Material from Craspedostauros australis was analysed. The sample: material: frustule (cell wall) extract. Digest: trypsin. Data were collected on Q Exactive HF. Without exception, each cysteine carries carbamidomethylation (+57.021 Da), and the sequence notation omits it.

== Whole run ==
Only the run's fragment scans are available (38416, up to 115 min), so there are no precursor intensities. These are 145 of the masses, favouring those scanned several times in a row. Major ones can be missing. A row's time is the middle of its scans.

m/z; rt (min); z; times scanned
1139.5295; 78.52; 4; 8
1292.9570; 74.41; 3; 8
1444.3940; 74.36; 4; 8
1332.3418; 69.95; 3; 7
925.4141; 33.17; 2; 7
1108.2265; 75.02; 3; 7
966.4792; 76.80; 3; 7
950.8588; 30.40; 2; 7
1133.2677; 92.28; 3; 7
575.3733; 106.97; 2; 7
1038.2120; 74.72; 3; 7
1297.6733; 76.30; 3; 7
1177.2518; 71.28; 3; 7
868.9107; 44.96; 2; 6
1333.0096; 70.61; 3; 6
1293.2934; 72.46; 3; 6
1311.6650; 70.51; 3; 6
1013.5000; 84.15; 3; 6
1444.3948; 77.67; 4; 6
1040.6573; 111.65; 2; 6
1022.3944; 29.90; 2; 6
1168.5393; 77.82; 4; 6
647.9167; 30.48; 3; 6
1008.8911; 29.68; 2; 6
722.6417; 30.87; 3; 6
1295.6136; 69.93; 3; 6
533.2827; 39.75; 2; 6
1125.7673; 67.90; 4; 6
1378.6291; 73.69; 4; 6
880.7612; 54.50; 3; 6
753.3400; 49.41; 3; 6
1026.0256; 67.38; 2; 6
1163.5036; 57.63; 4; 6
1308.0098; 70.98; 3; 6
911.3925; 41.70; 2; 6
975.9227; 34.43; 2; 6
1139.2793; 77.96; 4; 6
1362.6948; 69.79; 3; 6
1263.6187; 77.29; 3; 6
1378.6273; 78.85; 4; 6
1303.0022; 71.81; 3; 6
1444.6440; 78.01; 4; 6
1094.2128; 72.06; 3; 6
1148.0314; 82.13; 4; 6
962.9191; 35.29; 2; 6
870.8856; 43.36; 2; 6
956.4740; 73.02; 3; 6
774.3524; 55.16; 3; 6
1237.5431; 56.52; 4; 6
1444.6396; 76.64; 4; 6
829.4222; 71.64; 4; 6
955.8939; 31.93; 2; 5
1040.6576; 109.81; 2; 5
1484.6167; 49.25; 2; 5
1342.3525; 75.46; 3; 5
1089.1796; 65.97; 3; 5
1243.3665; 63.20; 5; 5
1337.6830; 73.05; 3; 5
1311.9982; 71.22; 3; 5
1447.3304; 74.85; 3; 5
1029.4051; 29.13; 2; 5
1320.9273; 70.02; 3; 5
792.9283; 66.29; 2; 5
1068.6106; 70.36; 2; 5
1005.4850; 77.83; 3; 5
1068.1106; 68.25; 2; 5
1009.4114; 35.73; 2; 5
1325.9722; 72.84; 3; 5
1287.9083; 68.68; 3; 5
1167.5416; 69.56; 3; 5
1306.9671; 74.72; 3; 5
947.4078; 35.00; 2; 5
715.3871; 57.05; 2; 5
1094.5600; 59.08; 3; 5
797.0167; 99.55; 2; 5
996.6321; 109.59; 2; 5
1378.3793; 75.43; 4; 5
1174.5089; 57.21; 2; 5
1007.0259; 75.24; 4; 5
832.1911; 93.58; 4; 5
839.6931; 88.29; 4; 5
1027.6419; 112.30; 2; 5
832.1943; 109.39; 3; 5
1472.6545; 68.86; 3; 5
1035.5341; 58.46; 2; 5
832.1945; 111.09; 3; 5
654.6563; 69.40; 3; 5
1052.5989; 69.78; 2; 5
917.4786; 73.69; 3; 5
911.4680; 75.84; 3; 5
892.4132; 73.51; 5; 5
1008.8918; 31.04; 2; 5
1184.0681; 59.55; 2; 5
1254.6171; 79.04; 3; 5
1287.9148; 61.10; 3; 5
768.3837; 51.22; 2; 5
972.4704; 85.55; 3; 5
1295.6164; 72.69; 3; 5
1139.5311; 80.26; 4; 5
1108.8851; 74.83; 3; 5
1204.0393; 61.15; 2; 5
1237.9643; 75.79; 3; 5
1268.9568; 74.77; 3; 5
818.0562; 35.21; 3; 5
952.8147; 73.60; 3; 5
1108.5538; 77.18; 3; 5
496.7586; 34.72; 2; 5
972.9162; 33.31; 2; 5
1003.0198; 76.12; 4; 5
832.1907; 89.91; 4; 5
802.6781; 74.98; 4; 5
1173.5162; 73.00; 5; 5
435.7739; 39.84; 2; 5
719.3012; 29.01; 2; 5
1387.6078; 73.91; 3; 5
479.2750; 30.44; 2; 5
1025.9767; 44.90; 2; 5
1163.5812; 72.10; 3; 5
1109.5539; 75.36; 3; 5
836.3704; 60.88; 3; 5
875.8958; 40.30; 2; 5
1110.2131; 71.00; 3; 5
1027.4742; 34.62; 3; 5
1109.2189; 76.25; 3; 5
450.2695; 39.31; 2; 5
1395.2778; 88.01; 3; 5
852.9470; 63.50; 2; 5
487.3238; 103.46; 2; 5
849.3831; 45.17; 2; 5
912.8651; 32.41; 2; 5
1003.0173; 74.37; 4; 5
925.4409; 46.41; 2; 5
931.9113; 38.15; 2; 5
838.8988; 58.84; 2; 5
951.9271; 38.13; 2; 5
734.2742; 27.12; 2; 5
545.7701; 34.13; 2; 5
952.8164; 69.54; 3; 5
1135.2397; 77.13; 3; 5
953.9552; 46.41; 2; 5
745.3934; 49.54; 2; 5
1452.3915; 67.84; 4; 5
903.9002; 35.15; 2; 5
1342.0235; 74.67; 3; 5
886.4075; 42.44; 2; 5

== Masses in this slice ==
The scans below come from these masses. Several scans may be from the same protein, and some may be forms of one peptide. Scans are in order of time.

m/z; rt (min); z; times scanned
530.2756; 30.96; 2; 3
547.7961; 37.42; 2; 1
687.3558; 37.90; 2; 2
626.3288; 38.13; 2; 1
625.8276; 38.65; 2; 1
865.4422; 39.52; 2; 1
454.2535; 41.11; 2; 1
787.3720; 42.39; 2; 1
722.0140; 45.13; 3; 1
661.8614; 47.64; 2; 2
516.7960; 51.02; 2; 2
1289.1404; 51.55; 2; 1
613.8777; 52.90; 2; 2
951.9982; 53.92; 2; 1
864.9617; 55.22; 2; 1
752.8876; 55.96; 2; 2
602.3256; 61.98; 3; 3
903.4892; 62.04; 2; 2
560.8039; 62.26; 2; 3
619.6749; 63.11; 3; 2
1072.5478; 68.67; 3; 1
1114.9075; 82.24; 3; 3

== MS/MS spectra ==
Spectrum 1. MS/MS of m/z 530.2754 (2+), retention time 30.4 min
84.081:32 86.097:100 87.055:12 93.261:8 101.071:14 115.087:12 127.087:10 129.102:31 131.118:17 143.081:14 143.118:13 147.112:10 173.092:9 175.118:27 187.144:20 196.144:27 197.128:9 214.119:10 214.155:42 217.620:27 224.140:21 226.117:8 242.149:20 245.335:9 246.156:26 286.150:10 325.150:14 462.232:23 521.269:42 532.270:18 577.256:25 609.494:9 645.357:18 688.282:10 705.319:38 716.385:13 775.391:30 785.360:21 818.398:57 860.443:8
Candidate peptides:
- QIIQDSEAR (very likely)
Source protein: Uncharacterized protein (CAUS1442_LOCUS9349, A0A7R9ZPS0)
Fragment assignments: 86.097 imm(L/I) | 101.071 a_1 | 175.118 y_1 | 214.155 a_2 | 224.140 b_2-18 | 242.149 b_2 | 246.156 y_2 | 462.232 y_4 | 521.269 parent-18^2 | 577.256 y_5 | 688.282 y_6-17 | 705.319 y_6 | 818.398 y_7

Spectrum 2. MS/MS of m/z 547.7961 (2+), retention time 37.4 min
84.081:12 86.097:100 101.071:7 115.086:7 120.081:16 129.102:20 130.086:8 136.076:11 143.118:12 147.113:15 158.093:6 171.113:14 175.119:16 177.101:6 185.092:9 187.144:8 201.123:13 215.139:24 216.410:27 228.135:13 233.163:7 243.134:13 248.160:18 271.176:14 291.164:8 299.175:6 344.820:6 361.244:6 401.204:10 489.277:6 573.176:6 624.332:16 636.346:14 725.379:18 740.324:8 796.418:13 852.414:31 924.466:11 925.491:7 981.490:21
Candidate peptides:
- LGGAATYGLSGK (near certain)
Source protein: Uncharacterized protein (CAUS1442_LOCUS15182, A0A7R9ZT81)
Fragment assignments: 84.081 imm(K-17) | 86.097 imm(L/I) | 129.102 y_1-18 | 130.086 y_1-17 | 136.076 imm(Y) | 143.118 a_2 | 147.113 y_1 | 171.113 b_2 | 201.123 int LS | 228.135 b_3 | 271.176 a_4 | 291.164 y_3 | 299.175 b_4 | 624.332 y_6 | 725.379 y_7 | 796.418 y_8 | 924.466 y_10 | 981.490 y_11

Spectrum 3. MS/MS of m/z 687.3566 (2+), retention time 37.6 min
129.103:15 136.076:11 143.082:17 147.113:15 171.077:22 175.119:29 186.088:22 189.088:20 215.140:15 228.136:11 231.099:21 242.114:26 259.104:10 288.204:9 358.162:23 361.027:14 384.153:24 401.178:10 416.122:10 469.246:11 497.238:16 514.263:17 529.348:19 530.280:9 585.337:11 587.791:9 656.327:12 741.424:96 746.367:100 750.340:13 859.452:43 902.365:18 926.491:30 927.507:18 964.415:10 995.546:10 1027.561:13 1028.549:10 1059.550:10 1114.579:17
Candidate peptides:
- TSASTGQPDLQIR (near certain)
Source protein: Glucose-methanol-choline oxidoreductase C-terminal domain-containing protein (CAUS1442_LOCUS11655, A0A7R9WYE6)
Fragment assignments: 171.077 b_2-18 | 175.119 y_1 | 189.088 b_2 | 242.114 b_3-18 | 288.204 y_2 | 529.348 y_4 | 741.424 y_6 | 926.491 y_8 | 1027.561 y_9 | 1114.579 y_10

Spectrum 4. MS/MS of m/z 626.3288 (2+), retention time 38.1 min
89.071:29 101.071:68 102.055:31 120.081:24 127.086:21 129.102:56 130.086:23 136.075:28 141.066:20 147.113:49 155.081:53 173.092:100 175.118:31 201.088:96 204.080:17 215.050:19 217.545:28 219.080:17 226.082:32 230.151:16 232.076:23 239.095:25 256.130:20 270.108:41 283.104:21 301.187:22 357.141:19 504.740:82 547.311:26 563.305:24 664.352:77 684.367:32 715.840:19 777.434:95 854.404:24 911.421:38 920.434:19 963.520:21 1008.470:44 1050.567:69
Candidate peptides:
- AESSVLTSSEIK selected as M+1 (near certain)
Source protein: Uncharacterized protein (CAUS1442_LOCUS8363, A0A7R9ZNR5)
Fragment assignments: 102.055 imm(E) | 129.102 y_1-18 | 130.086 y_1-17 | 147.113 y_1 | 173.092 a_2 | 201.088 b_2 | 270.108 b_3-18 | 357.141 b_4-18 | 563.305 y_5 | 664.352 y_6 | 777.434 y_7 | 1050.567 y_10

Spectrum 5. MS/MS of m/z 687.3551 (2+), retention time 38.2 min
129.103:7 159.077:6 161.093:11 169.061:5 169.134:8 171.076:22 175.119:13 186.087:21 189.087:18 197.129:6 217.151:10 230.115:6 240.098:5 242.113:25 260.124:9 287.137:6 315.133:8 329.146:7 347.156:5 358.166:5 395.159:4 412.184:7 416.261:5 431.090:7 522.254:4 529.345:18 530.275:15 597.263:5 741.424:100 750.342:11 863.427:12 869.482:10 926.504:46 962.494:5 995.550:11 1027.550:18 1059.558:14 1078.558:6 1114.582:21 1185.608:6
Same precursor as scan 3. Shared peaks include that scan's b_2, y_1, y_4, y_6, y_8, y_9 and y_10.
Candidate peptides:
- TSASTGQPDLQIR (near certain)
Source protein: Glucose-methanol-choline oxidoreductase C-terminal domain-containing protein (CAUS1442_LOCUS11655, A0A7R9WYE6)
Fragment assignments: 159.077 int SA | 161.093 a_2 | 171.076 b_2-18 | 175.119 y_1 | 186.087 int GQ | 189.087 b_2 | 242.113 b_3-18 | 260.124 b_3 | 287.137 int TGQ | 329.146 b_4-18 | 347.156 b_4 | 416.261 y_3 | 529.345 y_4 | 741.424 y_6 | 869.482 y_7 | 926.504 y_8 | 1027.550 y_9 | 1114.582 y_10

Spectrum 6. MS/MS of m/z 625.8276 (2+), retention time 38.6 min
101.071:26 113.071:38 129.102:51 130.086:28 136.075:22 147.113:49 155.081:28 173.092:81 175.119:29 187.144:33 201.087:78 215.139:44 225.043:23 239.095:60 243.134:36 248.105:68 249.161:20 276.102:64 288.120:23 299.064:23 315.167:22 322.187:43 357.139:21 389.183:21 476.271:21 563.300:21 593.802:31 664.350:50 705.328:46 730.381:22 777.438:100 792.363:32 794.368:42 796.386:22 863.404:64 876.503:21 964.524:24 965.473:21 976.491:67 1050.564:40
Candidate peptides:
- AESSVLTSSEIK (near certain)
Source protein: Uncharacterized protein (CAUS1442_LOCUS8363, A0A7R9ZNR5)
Fragment assignments: 129.102 y_1-18 | 130.086 y_1-17 | 147.113 y_1 | 173.092 a_2 | 201.087 b_2 | 288.120 b_3 | 357.139 b_4-18 | 476.271 y_4 | 563.300 y_5 | 664.350 y_6 | 777.438 y_7 | 876.503 y_8 | 1050.564 y_10

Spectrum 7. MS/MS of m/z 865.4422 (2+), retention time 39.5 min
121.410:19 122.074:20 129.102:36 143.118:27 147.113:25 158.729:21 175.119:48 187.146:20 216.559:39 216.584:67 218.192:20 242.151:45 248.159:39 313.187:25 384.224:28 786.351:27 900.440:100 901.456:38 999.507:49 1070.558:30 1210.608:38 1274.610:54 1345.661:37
Candidate peptides:
- AALQAGM[Oxidation]AVGNEQSPIR selected as M+1 (very likely)
Source protein: S1 motif domain-containing protein (CAUS1442_LOCUS13751, A0A7S0F5W5)
Fragment assignments: 175.119 y_1 | 242.151 int LQ | 313.187 int ALQ | 384.224 b_4 | 900.440 y_8 | 999.507 y_9 | 1070.558 y_10 | 1210.608 y_12-64 | 1274.610 y_12 | 1345.661 y_13

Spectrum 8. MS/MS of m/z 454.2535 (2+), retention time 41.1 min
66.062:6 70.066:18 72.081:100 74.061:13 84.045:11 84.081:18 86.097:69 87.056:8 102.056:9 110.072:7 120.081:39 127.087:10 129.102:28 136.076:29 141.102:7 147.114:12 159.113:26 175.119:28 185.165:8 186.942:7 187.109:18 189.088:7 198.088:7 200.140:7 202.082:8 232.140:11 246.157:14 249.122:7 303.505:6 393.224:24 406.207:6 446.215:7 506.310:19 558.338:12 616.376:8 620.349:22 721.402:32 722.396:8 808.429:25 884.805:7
Candidate peptides:
- VSTNLFAR (near certain)
Source protein: Uncharacterized protein (CAUS1442_LOCUS8363, A0A7R9ZNR5)
Fragment assignments: 72.081 imm(V) | 74.061 imm(T) | 86.097 imm(L/I) | 87.056 imm(N) | 120.081 imm(F) | 159.113 a_2 | 175.119 y_1 | 187.109 b_2 | 189.088 int ST | 246.157 y_2 | 393.224 y_3 | 506.310 y_4 | 620.349 y_5 | 721.402 y_6 | 808.429 y_7

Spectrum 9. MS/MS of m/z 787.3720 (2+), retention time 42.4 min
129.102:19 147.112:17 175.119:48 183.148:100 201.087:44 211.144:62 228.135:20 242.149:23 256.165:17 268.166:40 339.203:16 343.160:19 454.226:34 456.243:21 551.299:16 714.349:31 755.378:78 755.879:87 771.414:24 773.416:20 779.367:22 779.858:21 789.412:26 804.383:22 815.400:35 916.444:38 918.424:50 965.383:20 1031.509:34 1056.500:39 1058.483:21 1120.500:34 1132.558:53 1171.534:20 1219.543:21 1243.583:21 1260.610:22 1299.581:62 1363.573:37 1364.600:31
Candidate peptides:
- PLGADGM[Oxidation]TTYTQFR (near certain)
Source protein: Glucose-methanol-choline oxidoreductase C-terminal domain-containing protein (CAUS1442_LOCUS11655, A0A7R9WYE6)
Fragment assignments: 175.119 y_1 | 183.148 a_2 | 211.144 b_2 | 242.149 int LGA | 268.166 b_3 | 339.203 b_4 | 454.226 b_5 | 551.299 y_4 | 714.349 y_5 | 815.400 y_6 | 916.444 y_7 | 1056.500 y_9-64 | 1120.500 y_9 | 1171.534 y_10-64 | 1299.581 y_12-64 | 1363.573 y_12

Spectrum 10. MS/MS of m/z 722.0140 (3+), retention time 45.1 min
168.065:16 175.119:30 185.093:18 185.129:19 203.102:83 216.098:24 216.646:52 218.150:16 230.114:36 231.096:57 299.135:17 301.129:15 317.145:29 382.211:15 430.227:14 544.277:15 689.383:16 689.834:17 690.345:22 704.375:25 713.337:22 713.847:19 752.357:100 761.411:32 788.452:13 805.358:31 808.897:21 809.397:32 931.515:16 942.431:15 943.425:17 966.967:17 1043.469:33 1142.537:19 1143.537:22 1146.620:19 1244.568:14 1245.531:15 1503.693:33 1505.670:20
Candidate peptides:
- TESTQLPYTVTHDSNDNIK selected as M+1 (very likely)
Source protein: Molecular chaperone DnaK (CAUS1442_LOCUS12874, A0A7S0F524)
Fragment assignments: 203.102 a_2 | 230.114 int TQ | 231.096 b_2 | 299.135 int STQ-18 | 317.145 int STQ | 430.227 int STQL | 690.345 y_6 | 752.357 y_13^2 | 805.358 y_7 | 808.897 y_14^2 | 809.397 y_14^2 isotope | 942.431 y_8 | 943.425 b_17-18^2 | 966.967 y_17^2 | 1043.469 y_9 | 1142.537 y_10 | 1143.537 y_10 isotope | 1503.693 y_13

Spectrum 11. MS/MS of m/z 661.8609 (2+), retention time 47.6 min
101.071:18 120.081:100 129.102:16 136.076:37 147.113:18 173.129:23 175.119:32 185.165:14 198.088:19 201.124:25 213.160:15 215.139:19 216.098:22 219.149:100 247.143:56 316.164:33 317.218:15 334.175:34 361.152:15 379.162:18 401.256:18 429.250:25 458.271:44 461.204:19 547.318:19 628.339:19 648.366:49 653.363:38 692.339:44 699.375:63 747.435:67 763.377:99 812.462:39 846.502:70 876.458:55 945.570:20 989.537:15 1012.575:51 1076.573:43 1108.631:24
Candidate peptides:
- FVSLIASM[Oxidation]PSVR (near certain)
Source protein: F-ATPase gamma subunit (CAUS1442_LOCUS12846, A0A7R9ZQV6)
Fragment assignments: 120.081 imm(F) | 173.129 int SL-28 | 175.119 y_1 | 201.124 int SL | 219.149 a_2 | 247.143 b_2 | 316.164 b_3-18 | 334.175 b_3 | 429.250 b_4-18 | 458.271 y_4 | 628.339 y_6-64 | 692.339 y_6 | 699.375 y_7-64 | 763.377 y_7 | 812.462 y_8-64 | 876.458 y_8 | 989.537 y_9 | 1012.575 y_10-64 | 1076.573 y_10

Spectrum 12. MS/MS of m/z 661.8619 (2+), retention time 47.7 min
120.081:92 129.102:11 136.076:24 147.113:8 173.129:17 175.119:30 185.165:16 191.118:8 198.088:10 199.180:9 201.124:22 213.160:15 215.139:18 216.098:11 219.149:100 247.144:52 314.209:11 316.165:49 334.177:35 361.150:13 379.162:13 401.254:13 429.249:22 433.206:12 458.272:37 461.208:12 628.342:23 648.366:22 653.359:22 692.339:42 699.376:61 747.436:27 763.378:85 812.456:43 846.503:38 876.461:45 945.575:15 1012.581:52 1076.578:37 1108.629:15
Same precursor as scan 11 and at about the same time. Shared peaks include that scan's b_2, b_3, y_1, y_4, y_6, y_7, y_8 and y_10.
Candidate peptides:
- FVSLIASM[Oxidation]PSVR (near certain)
Source protein: F-ATPase gamma subunit (CAUS1442_LOCUS12846, A0A7R9ZQV6)
Fragment assignments: 120.081 imm(F) | 173.129 int SL-28 | 175.119 y_1 | 201.124 int SL | 219.149 a_2 | 247.144 b_2 | 314.209 int SLI | 316.165 b_3-18 | 334.177 b_3 | 429.249 b_4-18 | 458.272 y_4 | 628.342 y_6-64 | 692.339 y_6 | 699.376 y_7-64 | 763.378 y_7 | 876.461 y_8 | 1012.581 y_10-64 | 1076.578 y_10

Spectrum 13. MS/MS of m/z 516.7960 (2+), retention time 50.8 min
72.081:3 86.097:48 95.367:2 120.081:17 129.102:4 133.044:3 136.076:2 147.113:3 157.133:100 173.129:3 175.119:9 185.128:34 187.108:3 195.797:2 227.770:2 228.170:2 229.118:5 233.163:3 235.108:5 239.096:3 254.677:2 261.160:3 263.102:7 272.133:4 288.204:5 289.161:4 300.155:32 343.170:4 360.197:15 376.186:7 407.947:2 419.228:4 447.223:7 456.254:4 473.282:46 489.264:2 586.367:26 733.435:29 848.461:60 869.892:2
Candidate peptides:
- AIDFILANR (near certain)
Source protein: Uncharacterized protein (CAUS1442_LOCUS9349, A0A7R9ZPS0)
Fragment assignments: 86.097 imm(L/I) | 120.081 imm(F) | 157.133 a_2 | 175.119 y_1 | 185.128 b_2 | 229.118 int ID | 233.163 int FI-28 | 235.108 int DF-28 | 261.160 int FI | 263.102 int DF | 272.133 y_2-17 | 289.161 y_2 | 300.155 b_3 | 343.170 y_3-17 | 360.197 y_3 | 376.186 int IDF | 419.228 a_4 | 447.223 b_4 | 456.254 y_4-17 | 473.282 y_4 | 586.367 y_5 | 733.435 y_6 | 848.461 y_7

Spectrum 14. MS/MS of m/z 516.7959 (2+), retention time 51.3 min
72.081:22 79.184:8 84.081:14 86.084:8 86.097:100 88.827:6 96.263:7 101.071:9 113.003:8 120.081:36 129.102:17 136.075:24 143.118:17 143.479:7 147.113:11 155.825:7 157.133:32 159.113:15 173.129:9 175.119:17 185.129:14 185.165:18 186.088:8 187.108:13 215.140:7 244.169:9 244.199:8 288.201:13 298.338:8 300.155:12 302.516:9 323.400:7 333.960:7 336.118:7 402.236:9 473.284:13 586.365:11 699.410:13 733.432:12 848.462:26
The same precursor as scan 13. Shared peaks include scan 13's b_2, b_3, y_1, y_4, y_5, y_6 and y_7.
Candidate peptides:
- AIDFILANR (near certain)
Source protein: Uncharacterized protein (CAUS1442_LOCUS9349, A0A7R9ZPS0)
Fragment assignments: 86.097 imm(L/I) | 120.081 imm(F) | 157.133 a_2 | 175.119 y_1 | 185.129 b_2 | 186.088 int AN | 300.155 b_3 | 473.284 y_4 | 586.365 y_5 | 733.432 y_6 | 848.462 y_7

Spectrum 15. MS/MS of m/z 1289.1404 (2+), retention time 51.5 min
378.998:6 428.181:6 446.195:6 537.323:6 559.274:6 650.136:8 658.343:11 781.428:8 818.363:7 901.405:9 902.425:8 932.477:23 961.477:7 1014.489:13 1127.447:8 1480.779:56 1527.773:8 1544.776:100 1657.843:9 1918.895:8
Candidate peptides:
- VGDSSVICTIPGGQTATPTVM[Oxidation]IAER selected as M+1 (very likely)
Source protein: Glucose-methanol-choline oxidoreductase C-terminal domain-containing protein (CAUS1442_LOCUS11655, A0A7R9WYE6)
Fragment assignments: 428.181 b_5-18 | 446.195 b_5 | 658.343 b_7 | 818.363 b_8 | 901.405 b_9-18 | 932.477 y_8 | 1014.489 b_10-18 | 1480.779 y_15-64 | 1527.773 y_15-17 | 1544.776 y_15 | 1657.843 y_16

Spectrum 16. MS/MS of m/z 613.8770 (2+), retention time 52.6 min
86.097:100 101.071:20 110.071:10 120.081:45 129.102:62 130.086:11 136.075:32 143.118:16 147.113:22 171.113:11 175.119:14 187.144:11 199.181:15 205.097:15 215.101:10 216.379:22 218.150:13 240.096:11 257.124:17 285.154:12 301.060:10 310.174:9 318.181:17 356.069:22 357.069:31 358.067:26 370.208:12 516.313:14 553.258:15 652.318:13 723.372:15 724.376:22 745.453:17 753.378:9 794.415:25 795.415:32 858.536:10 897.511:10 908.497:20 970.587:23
Candidate peptides:
- KQELLVGQIAK (very likely)
Source protein: Molecular chaperone DnaK (CAUS1442_LOCUS12874, A0A7S0F524)
Fragment assignments: 86.097 imm(L/I) | 101.071 imm(Q) | 129.102 y_1-18 | 130.086 y_1-17 | 147.113 y_1 | 218.150 y_2 | 285.154 int VGQ | 370.208 int GQIA | 516.313 y_5 | 970.587 y_9

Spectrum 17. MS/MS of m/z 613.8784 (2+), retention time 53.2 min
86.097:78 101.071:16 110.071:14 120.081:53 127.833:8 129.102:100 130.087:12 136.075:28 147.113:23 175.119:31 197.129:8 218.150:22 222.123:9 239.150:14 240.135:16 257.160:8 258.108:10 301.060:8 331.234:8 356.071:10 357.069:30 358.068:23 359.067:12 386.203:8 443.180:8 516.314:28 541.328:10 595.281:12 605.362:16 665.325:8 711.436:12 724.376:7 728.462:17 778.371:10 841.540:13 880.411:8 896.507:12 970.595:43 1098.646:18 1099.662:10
Same precursor as scan 16. The peaks in common include scan 16's y_1, y_2, y_5 and y_9.
Candidate peptides:
- KQELLVGQIAK (near certain)
Source protein: Molecular chaperone DnaK (CAUS1442_LOCUS12874, A0A7S0F524)
Fragment assignments: 86.097 imm(L/I) | 101.071 imm(Q) | 129.102 y_1-18 | 130.087 y_1-17 | 147.113 y_1 | 218.150 y_2 | 239.150 b_2-18 | 240.135 b_2-17 | 257.160 b_2 | 258.108 int QE | 331.234 y_3 | 386.203 b_3 | 516.314 y_5 | 605.362 parent-17^2 | 711.436 b_6 | 728.462 y_7 | 841.540 y_8 | 896.507 b_8 | 970.595 y_9 | 1098.646 y_10

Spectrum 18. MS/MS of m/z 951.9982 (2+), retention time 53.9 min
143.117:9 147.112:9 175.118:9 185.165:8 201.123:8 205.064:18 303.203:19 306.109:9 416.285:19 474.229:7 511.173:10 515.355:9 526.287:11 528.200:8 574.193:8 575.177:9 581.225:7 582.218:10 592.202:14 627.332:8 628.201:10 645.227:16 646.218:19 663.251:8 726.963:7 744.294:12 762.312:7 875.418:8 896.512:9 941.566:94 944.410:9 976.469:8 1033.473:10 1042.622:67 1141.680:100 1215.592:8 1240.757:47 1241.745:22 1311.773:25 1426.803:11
Candidate peptides:
- M[Oxidation]GTGNDAVVTPSLEVIGVK (near certain)
Source protein: Glucose-methanol-choline oxidoreductase C-terminal domain-containing protein (CAUS1442_LOCUS11655, A0A7R9WYE6)
Fragment assignments: 147.112 y_1 | 201.123 int VT | 205.064 b_2 | 303.203 y_3 | 306.109 b_3 | 416.285 y_4 | 515.355 y_5 | 526.287 int PSLEV | 528.200 b_6-64 | 574.193 b_6-18 | 575.177 b_6-17 | 592.202 b_6 | 645.227 b_7-18 | 646.218 b_7-17 | 744.294 b_8-18 | 762.312 b_8 | 941.566 y_9 | 944.410 b_10-18 | 1042.622 y_10 | 1141.680 y_11 | 1240.757 y_12 | 1311.773 y_13 | 1426.803 y_14

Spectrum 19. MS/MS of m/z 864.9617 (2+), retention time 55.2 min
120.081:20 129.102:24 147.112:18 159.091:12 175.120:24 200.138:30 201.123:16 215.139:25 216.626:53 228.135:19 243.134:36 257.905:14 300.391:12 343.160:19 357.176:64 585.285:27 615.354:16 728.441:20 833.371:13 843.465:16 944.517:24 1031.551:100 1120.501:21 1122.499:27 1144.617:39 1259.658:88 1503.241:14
Candidate peptides:
- IENIDLSTDIQALQR (near certain)
Source protein: Molecular chaperone DnaK (CAUS1442_LOCUS12874, A0A7S0F524)
Fragment assignments: 175.120 y_1 | 200.138 int NI-28 | 201.123 int LS | 215.139 a_2 | 228.135 int NI | 243.134 b_2 | 343.160 int NID | 357.176 b_3 | 585.285 b_5 | 615.354 y_5 | 728.441 y_6 | 843.465 y_7 | 944.517 y_8 | 1031.551 y_9 | 1144.617 y_10 | 1259.658 y_11

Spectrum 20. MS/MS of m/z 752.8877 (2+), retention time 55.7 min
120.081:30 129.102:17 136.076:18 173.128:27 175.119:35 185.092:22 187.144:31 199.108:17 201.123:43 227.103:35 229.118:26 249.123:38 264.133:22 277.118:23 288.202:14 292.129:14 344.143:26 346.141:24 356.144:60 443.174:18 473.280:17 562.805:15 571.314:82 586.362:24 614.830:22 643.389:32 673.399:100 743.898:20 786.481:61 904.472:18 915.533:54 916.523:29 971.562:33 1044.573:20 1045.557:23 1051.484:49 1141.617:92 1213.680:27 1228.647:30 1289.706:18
Candidate peptides:
- EFSPEEISAQVLR (near certain)
Source protein: Molecular chaperone DnaK (CAUS1442_LOCUS12874, A0A7S0F524)
Fragment assignments: 120.081 imm(F) | 173.128 int IS-28 | 175.119 y_1 | 185.092 int SP | 199.108 int PE-28 | 201.123 int IS | 227.103 int PE | 249.123 a_2 | 277.118 b_2 | 288.202 y_2 | 346.141 b_3-18 | 356.144 int PEE | 443.174 int SPEE | 562.805 y_10-17^2 | 571.314 y_10^2 | 586.362 y_5 | 614.830 y_11^2 | 673.399 y_6 | 786.481 y_7 | 915.533 y_8 | 1044.573 y_9 | 1141.617 y_10 | 1228.647 y_11

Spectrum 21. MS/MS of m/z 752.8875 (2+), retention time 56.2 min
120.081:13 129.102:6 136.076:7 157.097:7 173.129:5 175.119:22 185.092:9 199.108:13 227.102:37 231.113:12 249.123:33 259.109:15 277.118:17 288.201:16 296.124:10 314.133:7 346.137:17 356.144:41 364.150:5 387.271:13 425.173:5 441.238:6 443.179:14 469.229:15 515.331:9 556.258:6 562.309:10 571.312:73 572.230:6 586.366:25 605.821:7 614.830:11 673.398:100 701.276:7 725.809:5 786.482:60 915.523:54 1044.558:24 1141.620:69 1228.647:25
The same precursor as scan 20. The peaks in common include scan 20's y_6, y_7, y_8, y_9, y_10, y_10^2, y_11 and y_11^2.
Candidate peptides:
- EFSPEEISAQVLR (near certain)
Source protein: Molecular chaperone DnaK (CAUS1442_LOCUS12874, A0A7S0F524)
Fragment assignments: 120.081 imm(F) | 157.097 int SP-28 | 175.119 y_1 | 185.092 int SP | 199.108 int PE-28 | 227.102 int PE | 249.123 a_2 | 259.109 b_2-18 | 277.118 b_2 | 288.201 y_2 | 296.124 int SPE-18 | 314.133 int SPE | 346.137 b_3-18 | 356.144 int PEE | 364.150 b_3 | 387.271 y_3 | 443.179 int SPEE | 469.229 int PEEI | 515.331 y_4 | 556.258 int PEEIS | 562.309 y_10-18^2 | 571.312 y_10^2 | 572.230 b_5-18 | 586.366 y_5 | 605.821 y_11-18^2 | 614.830 y_11^2 | 673.398 y_6 | 701.276 b_6-18 | 786.482 y_7 | 915.523 y_8 | 1044.558 y_9 | 1141.620 y_10 | 1228.647 y_11

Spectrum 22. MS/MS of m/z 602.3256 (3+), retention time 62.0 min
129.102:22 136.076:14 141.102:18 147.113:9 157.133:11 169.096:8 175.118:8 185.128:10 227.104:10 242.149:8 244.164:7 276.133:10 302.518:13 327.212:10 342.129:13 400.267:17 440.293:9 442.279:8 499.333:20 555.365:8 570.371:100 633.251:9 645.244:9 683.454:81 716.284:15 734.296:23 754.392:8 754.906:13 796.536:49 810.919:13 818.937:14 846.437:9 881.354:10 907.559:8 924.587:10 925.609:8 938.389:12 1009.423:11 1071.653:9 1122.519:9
Candidate peptides:
- APEDGYTFQLIAVRPK (near certain)
Source protein: Glucose-methanol-choline oxidoreductase C-terminal domain-containing protein (CAUS1442_LOCUS11655, A0A7R9WYE6)
Fragment assignments: 129.102 y_1-18 | 136.076 imm(Y) | 141.102 a_2 | 147.113 y_1 | 157.133 int IA-28 | 169.096 b_2 | 185.128 int IA | 227.104 int PE | 242.149 int QL | 244.164 y_2 | 276.133 int FQ | 327.212 int AVR | 342.129 int PED | 400.267 y_3 | 440.293 int IAVR | 499.333 y_4 | 570.371 y_5 | 633.251 b_6 | 683.454 y_6 | 716.284 b_7-18 | 734.296 b_7 | 796.536 y_7 | 818.937 y_14^2 | 907.559 y_8-17 | 924.587 y_8 | 1009.423 b_9 | 1071.653 y_9

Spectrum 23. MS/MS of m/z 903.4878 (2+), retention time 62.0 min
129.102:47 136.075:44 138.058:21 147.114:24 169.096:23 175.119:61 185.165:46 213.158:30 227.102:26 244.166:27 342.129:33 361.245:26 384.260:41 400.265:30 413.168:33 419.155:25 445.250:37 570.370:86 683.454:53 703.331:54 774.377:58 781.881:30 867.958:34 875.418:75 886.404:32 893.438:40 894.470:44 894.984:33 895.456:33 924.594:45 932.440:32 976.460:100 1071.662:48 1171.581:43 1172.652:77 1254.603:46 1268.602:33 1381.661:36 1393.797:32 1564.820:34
Candidate peptides:
- APEDGYTFQLIAVRPK selected as M+1 (near certain)
Source protein: Glucose-methanol-choline oxidoreductase C-terminal domain-containing protein (CAUS1442_LOCUS11655, A0A7R9WYE6)
Fragment assignments: 129.102 y_1-18 | 136.075 imm(Y) | 147.114 y_1 | 169.096 b_2 | 244.166 y_2 | 342.129 int PED | 400.265 y_3 | 413.168 b_4 | 570.370 y_5 | 683.454 y_6 | 894.470 parent-17^2 | 924.594 y_8 | 1071.662 y_9

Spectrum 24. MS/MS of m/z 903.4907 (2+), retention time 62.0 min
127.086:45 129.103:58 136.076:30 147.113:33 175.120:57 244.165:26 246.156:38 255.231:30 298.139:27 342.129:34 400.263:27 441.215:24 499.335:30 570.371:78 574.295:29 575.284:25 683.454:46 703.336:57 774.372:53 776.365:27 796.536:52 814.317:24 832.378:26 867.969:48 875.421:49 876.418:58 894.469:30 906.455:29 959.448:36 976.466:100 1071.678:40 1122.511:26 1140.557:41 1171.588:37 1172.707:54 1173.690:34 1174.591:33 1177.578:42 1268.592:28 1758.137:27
Candidate peptides:
- APEDGYTFQLIAVRPK selected as M+1 (near certain)
Source protein: Glucose-methanol-choline oxidoreductase C-terminal domain-containing protein (CAUS1442_LOCUS11655, A0A7R9WYE6)
Fragment assignments: 129.103 y_1-18 | 136.076 imm(Y) | 147.113 y_1 | 244.165 y_2 | 298.139 b_3 | 342.129 int PED | 400.263 y_3 | 499.335 y_4 | 570.371 y_5 | 683.454 y_6 | 796.536 y_7 | 894.469 parent-17^2 | 1071.678 y_9 | 1122.511 b_10 | 1172.707 y_10

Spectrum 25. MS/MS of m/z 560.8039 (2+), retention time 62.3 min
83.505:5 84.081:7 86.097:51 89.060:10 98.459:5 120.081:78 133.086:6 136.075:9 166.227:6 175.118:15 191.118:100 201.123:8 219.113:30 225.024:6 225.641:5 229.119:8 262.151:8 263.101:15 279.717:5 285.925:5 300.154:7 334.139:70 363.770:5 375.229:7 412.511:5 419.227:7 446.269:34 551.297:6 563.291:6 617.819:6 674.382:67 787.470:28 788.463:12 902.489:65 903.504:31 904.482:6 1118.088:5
Candidate peptides:
- AFDLLDALSR (near certain)
Source protein: Uncharacterized protein (CAUS1442_LOCUS8363, A0A7R9ZNR5)
Fragment assignments: 86.097 imm(L/I) | 120.081 imm(F) | 175.118 y_1 | 191.118 a_2 | 201.123 int LS | 219.113 b_2 | 229.119 int DL | 262.151 y_2 | 263.101 int FD | 300.154 int LDA | 334.139 b_3 | 375.229 y_3 | 446.269 y_4 | 674.382 y_6 | 787.470 y_7 | 902.489 y_8

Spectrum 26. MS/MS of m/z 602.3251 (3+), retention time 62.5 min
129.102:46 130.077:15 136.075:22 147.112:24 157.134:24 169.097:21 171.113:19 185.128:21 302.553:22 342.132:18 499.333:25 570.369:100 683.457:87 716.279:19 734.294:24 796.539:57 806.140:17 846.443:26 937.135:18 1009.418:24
The same precursor as scan 22. Recurring here: scan 22's b_2, b_7, b_9, y_1, y_4, y_5, y_6 and y_7.
Candidate peptides:
- APEDGYTFQLIAVRPK (very likely)
Source protein: Glucose-methanol-choline oxidoreductase C-terminal domain-containing protein (CAUS1442_LOCUS11655, A0A7R9WYE6)
Fragment assignments: 129.102 y_1-18 | 136.075 imm(Y) | 147.112 y_1 | 157.134 int IA-28 | 169.097 b_2 | 171.113 int AV | 185.128 int IA | 499.333 y_4 | 570.369 y_5 | 683.457 y_6 | 716.279 b_7-18 | 734.294 b_7 | 796.539 y_7 | 1009.418 b_9

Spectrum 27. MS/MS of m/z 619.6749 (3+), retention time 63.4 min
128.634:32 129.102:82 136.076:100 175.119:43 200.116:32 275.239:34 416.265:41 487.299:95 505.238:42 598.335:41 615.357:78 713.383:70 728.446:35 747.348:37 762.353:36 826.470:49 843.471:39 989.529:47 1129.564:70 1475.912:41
Against scan 19, this peptide measures about 128.09 Da heavier. The peaks in common include that scan's y_1, y_5, y_6 and y_7. Shifted by that mass: that scan's b_5 to 713.383 (b_6 here).
Candidate peptides:
- KIENIDLSTDIQALQR (near certain)
Source protein: Molecular chaperone DnaK (CAUS1442_LOCUS12874, A0A7S0F524)
Fragment assignments: 175.119 y_1 | 416.265 y_3 | 487.299 y_4 | 598.335 y_5-17 | 615.357 y_5 | 713.383 b_6 | 728.446 y_6 | 826.470 b_7 | 843.471 y_7 | 1129.564 b_10

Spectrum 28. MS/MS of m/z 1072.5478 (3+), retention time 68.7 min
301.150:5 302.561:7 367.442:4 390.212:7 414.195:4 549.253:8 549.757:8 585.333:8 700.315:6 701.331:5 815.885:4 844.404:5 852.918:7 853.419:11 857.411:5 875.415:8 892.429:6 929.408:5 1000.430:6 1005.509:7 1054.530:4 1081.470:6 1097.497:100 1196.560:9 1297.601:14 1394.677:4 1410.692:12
Candidate peptides:
- LINDATTYLGQDVTQAVITVPAYFNDSQR selected as M+2 (very likely)
Source protein: Molecular chaperone DnaK (CAUS1442_LOCUS12874, A0A7S0F524)
Fragment assignments: 301.150 int TQA | 390.212 y_3 | 414.195 int INDA | 549.253 y_9^2 | 549.757 y_9^2 isotope | 875.415 b_8-17 | 892.429 b_8 | 929.408 y_7 | 1000.430 y_8 | 1005.509 b_9 | 1097.497 y_9 | 1196.560 y_10 | 1297.601 y_11 | 1410.692 y_12

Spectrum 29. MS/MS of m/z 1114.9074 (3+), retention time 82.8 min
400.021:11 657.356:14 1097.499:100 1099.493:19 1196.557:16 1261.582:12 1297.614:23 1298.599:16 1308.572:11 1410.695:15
Candidate peptides:
- KLINDATTYLGQDVTQAVITVPAYFNDSQR selected as M+1 (toss-up)
Source protein: Molecular chaperone DnaK (CAUS1442_LOCUS12874, A0A7S0F524), if the peptide is right
Fragment assignments: 1097.499 y_9 | 1196.557 y_10 | 1297.614 y_11 | 1410.695 y_12

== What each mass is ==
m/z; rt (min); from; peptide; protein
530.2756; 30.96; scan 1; QIIQDSEAR; Uncharacterized protein (A0A7R9ZPS0)
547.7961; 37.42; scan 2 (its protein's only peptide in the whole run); LGGAATYGLSGK; Uncharacterized protein (A0A7R9ZT81) (rests on one peptide)
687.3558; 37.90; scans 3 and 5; TSASTGQPDLQIR; Glucose-methanol-choline oxidoreductase C-terminal domain-containing protein (A0A7R9WYE6)
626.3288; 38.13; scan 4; AESSVLTSSEIK selected as M+1; Uncharacterized protein (A0A7R9ZNR5)
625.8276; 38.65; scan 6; AESSVLTSSEIK; Uncharacterized protein (A0A7R9ZNR5)
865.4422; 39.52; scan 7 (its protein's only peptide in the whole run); AALQAGM[Oxidation]AVGNEQSPIR selected as M+1; S1 motif domain-containing protein (A0A7S0F5W5) (rests on one peptide)
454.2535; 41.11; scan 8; VSTNLFAR; Uncharacterized protein (A0A7R9ZNR5)
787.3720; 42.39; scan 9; PLGADGM[Oxidation]TTYTQFR; Glucose-methanol-choline oxidoreductase C-terminal domain-containing protein (A0A7R9WYE6)
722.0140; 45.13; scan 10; TESTQLPYTVTHDSNDNIK selected as M+1; Molecular chaperone DnaK (A0A7S0F524)
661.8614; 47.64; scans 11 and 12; FVSLIASM[Oxidation]PSVR; F-ATPase gamma subunit (A0A7R9ZQV6)
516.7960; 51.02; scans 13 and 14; AIDFILANR; Uncharacterized protein (A0A7R9ZPS0)
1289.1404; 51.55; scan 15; VGDSSVICTIPGGQTATPTVM[Oxidation]IAER selected as M+1; Glucose-methanol-choline oxidoreductase C-terminal domain-containing protein (A0A7R9WYE6)
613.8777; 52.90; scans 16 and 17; KQELLVGQIAK; Molecular chaperone DnaK (A0A7S0F524)
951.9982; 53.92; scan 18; M[Oxidation]GTGNDAVVTPSLEVIGVK; Glucose-methanol-choline oxidoreductase C-terminal domain-containing protein (A0A7R9WYE6)
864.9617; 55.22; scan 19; IENIDLSTDIQALQR; Molecular chaperone DnaK (A0A7S0F524)
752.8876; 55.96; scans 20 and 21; EFSPEEISAQVLR; Molecular chaperone DnaK (A0A7S0F524)
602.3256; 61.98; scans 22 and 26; APEDGYTFQLIAVRPK; Glucose-methanol-choline oxidoreductase C-terminal domain-containing protein (A0A7R9WYE6)
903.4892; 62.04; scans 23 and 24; APEDGYTFQLIAVRPK selected as M+1; Glucose-methanol-choline oxidoreductase C-terminal domain-containing protein (A0A7R9WYE6)
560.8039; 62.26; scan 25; AFDLLDALSR; Uncharacterized protein (A0A7R9ZNR5)
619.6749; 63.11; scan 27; KIENIDLSTDIQALQR; Molecular chaperone DnaK (A0A7S0F524)
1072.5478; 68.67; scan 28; LINDATTYLGQDVTQAVITVPAYFNDSQR selected as M+2; Molecular chaperone DnaK (A0A7S0F524)
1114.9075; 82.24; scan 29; KLINDATTYLGQDVTQAVITVPAYFNDSQR selected as M+1 (uncertain); Molecular chaperone DnaK (A0A7S0F524), if the peptide is right

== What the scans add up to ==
- Scans 1, 13 and 14: 2 peptides of Uncharacterized protein (CAUS1442_LOCUS9349, A0A7R9ZPS0). These scans cover residues 45-53 and 103-111 of its 165 residues.
- Scans 3, 5, 9, 15, 18, 22, 23, 24 and 26: 5 peptides of Glucose-methanol-choline oxidoreductase C-terminal domain-containing protein (CAUS1442_LOCUS11655, A0A7R9WYE6). These scans cover residues 40-52, 58-71, 75-90, 178-196 and 200-224 of its 263 residues.
- Scans 4, 6, 8 and 25: 3 peptides of Uncharacterized protein (CAUS1442_LOCUS8363, A0A7R9ZNR5). These scans cover residues 22-29, 155-166 and 172-181 of its 266 residues.
- Scans 10, 16, 17, 19, 20, 21, 27 and 28: 6 peptides of Molecular chaperone DnaK (CAUS1442_LOCUS12874, A0A7S0F524). These scans cover residues 45-55, 82-100, 109-121, 123-151 and 241-256 of its 266 residues. Scan 29 may belong here too.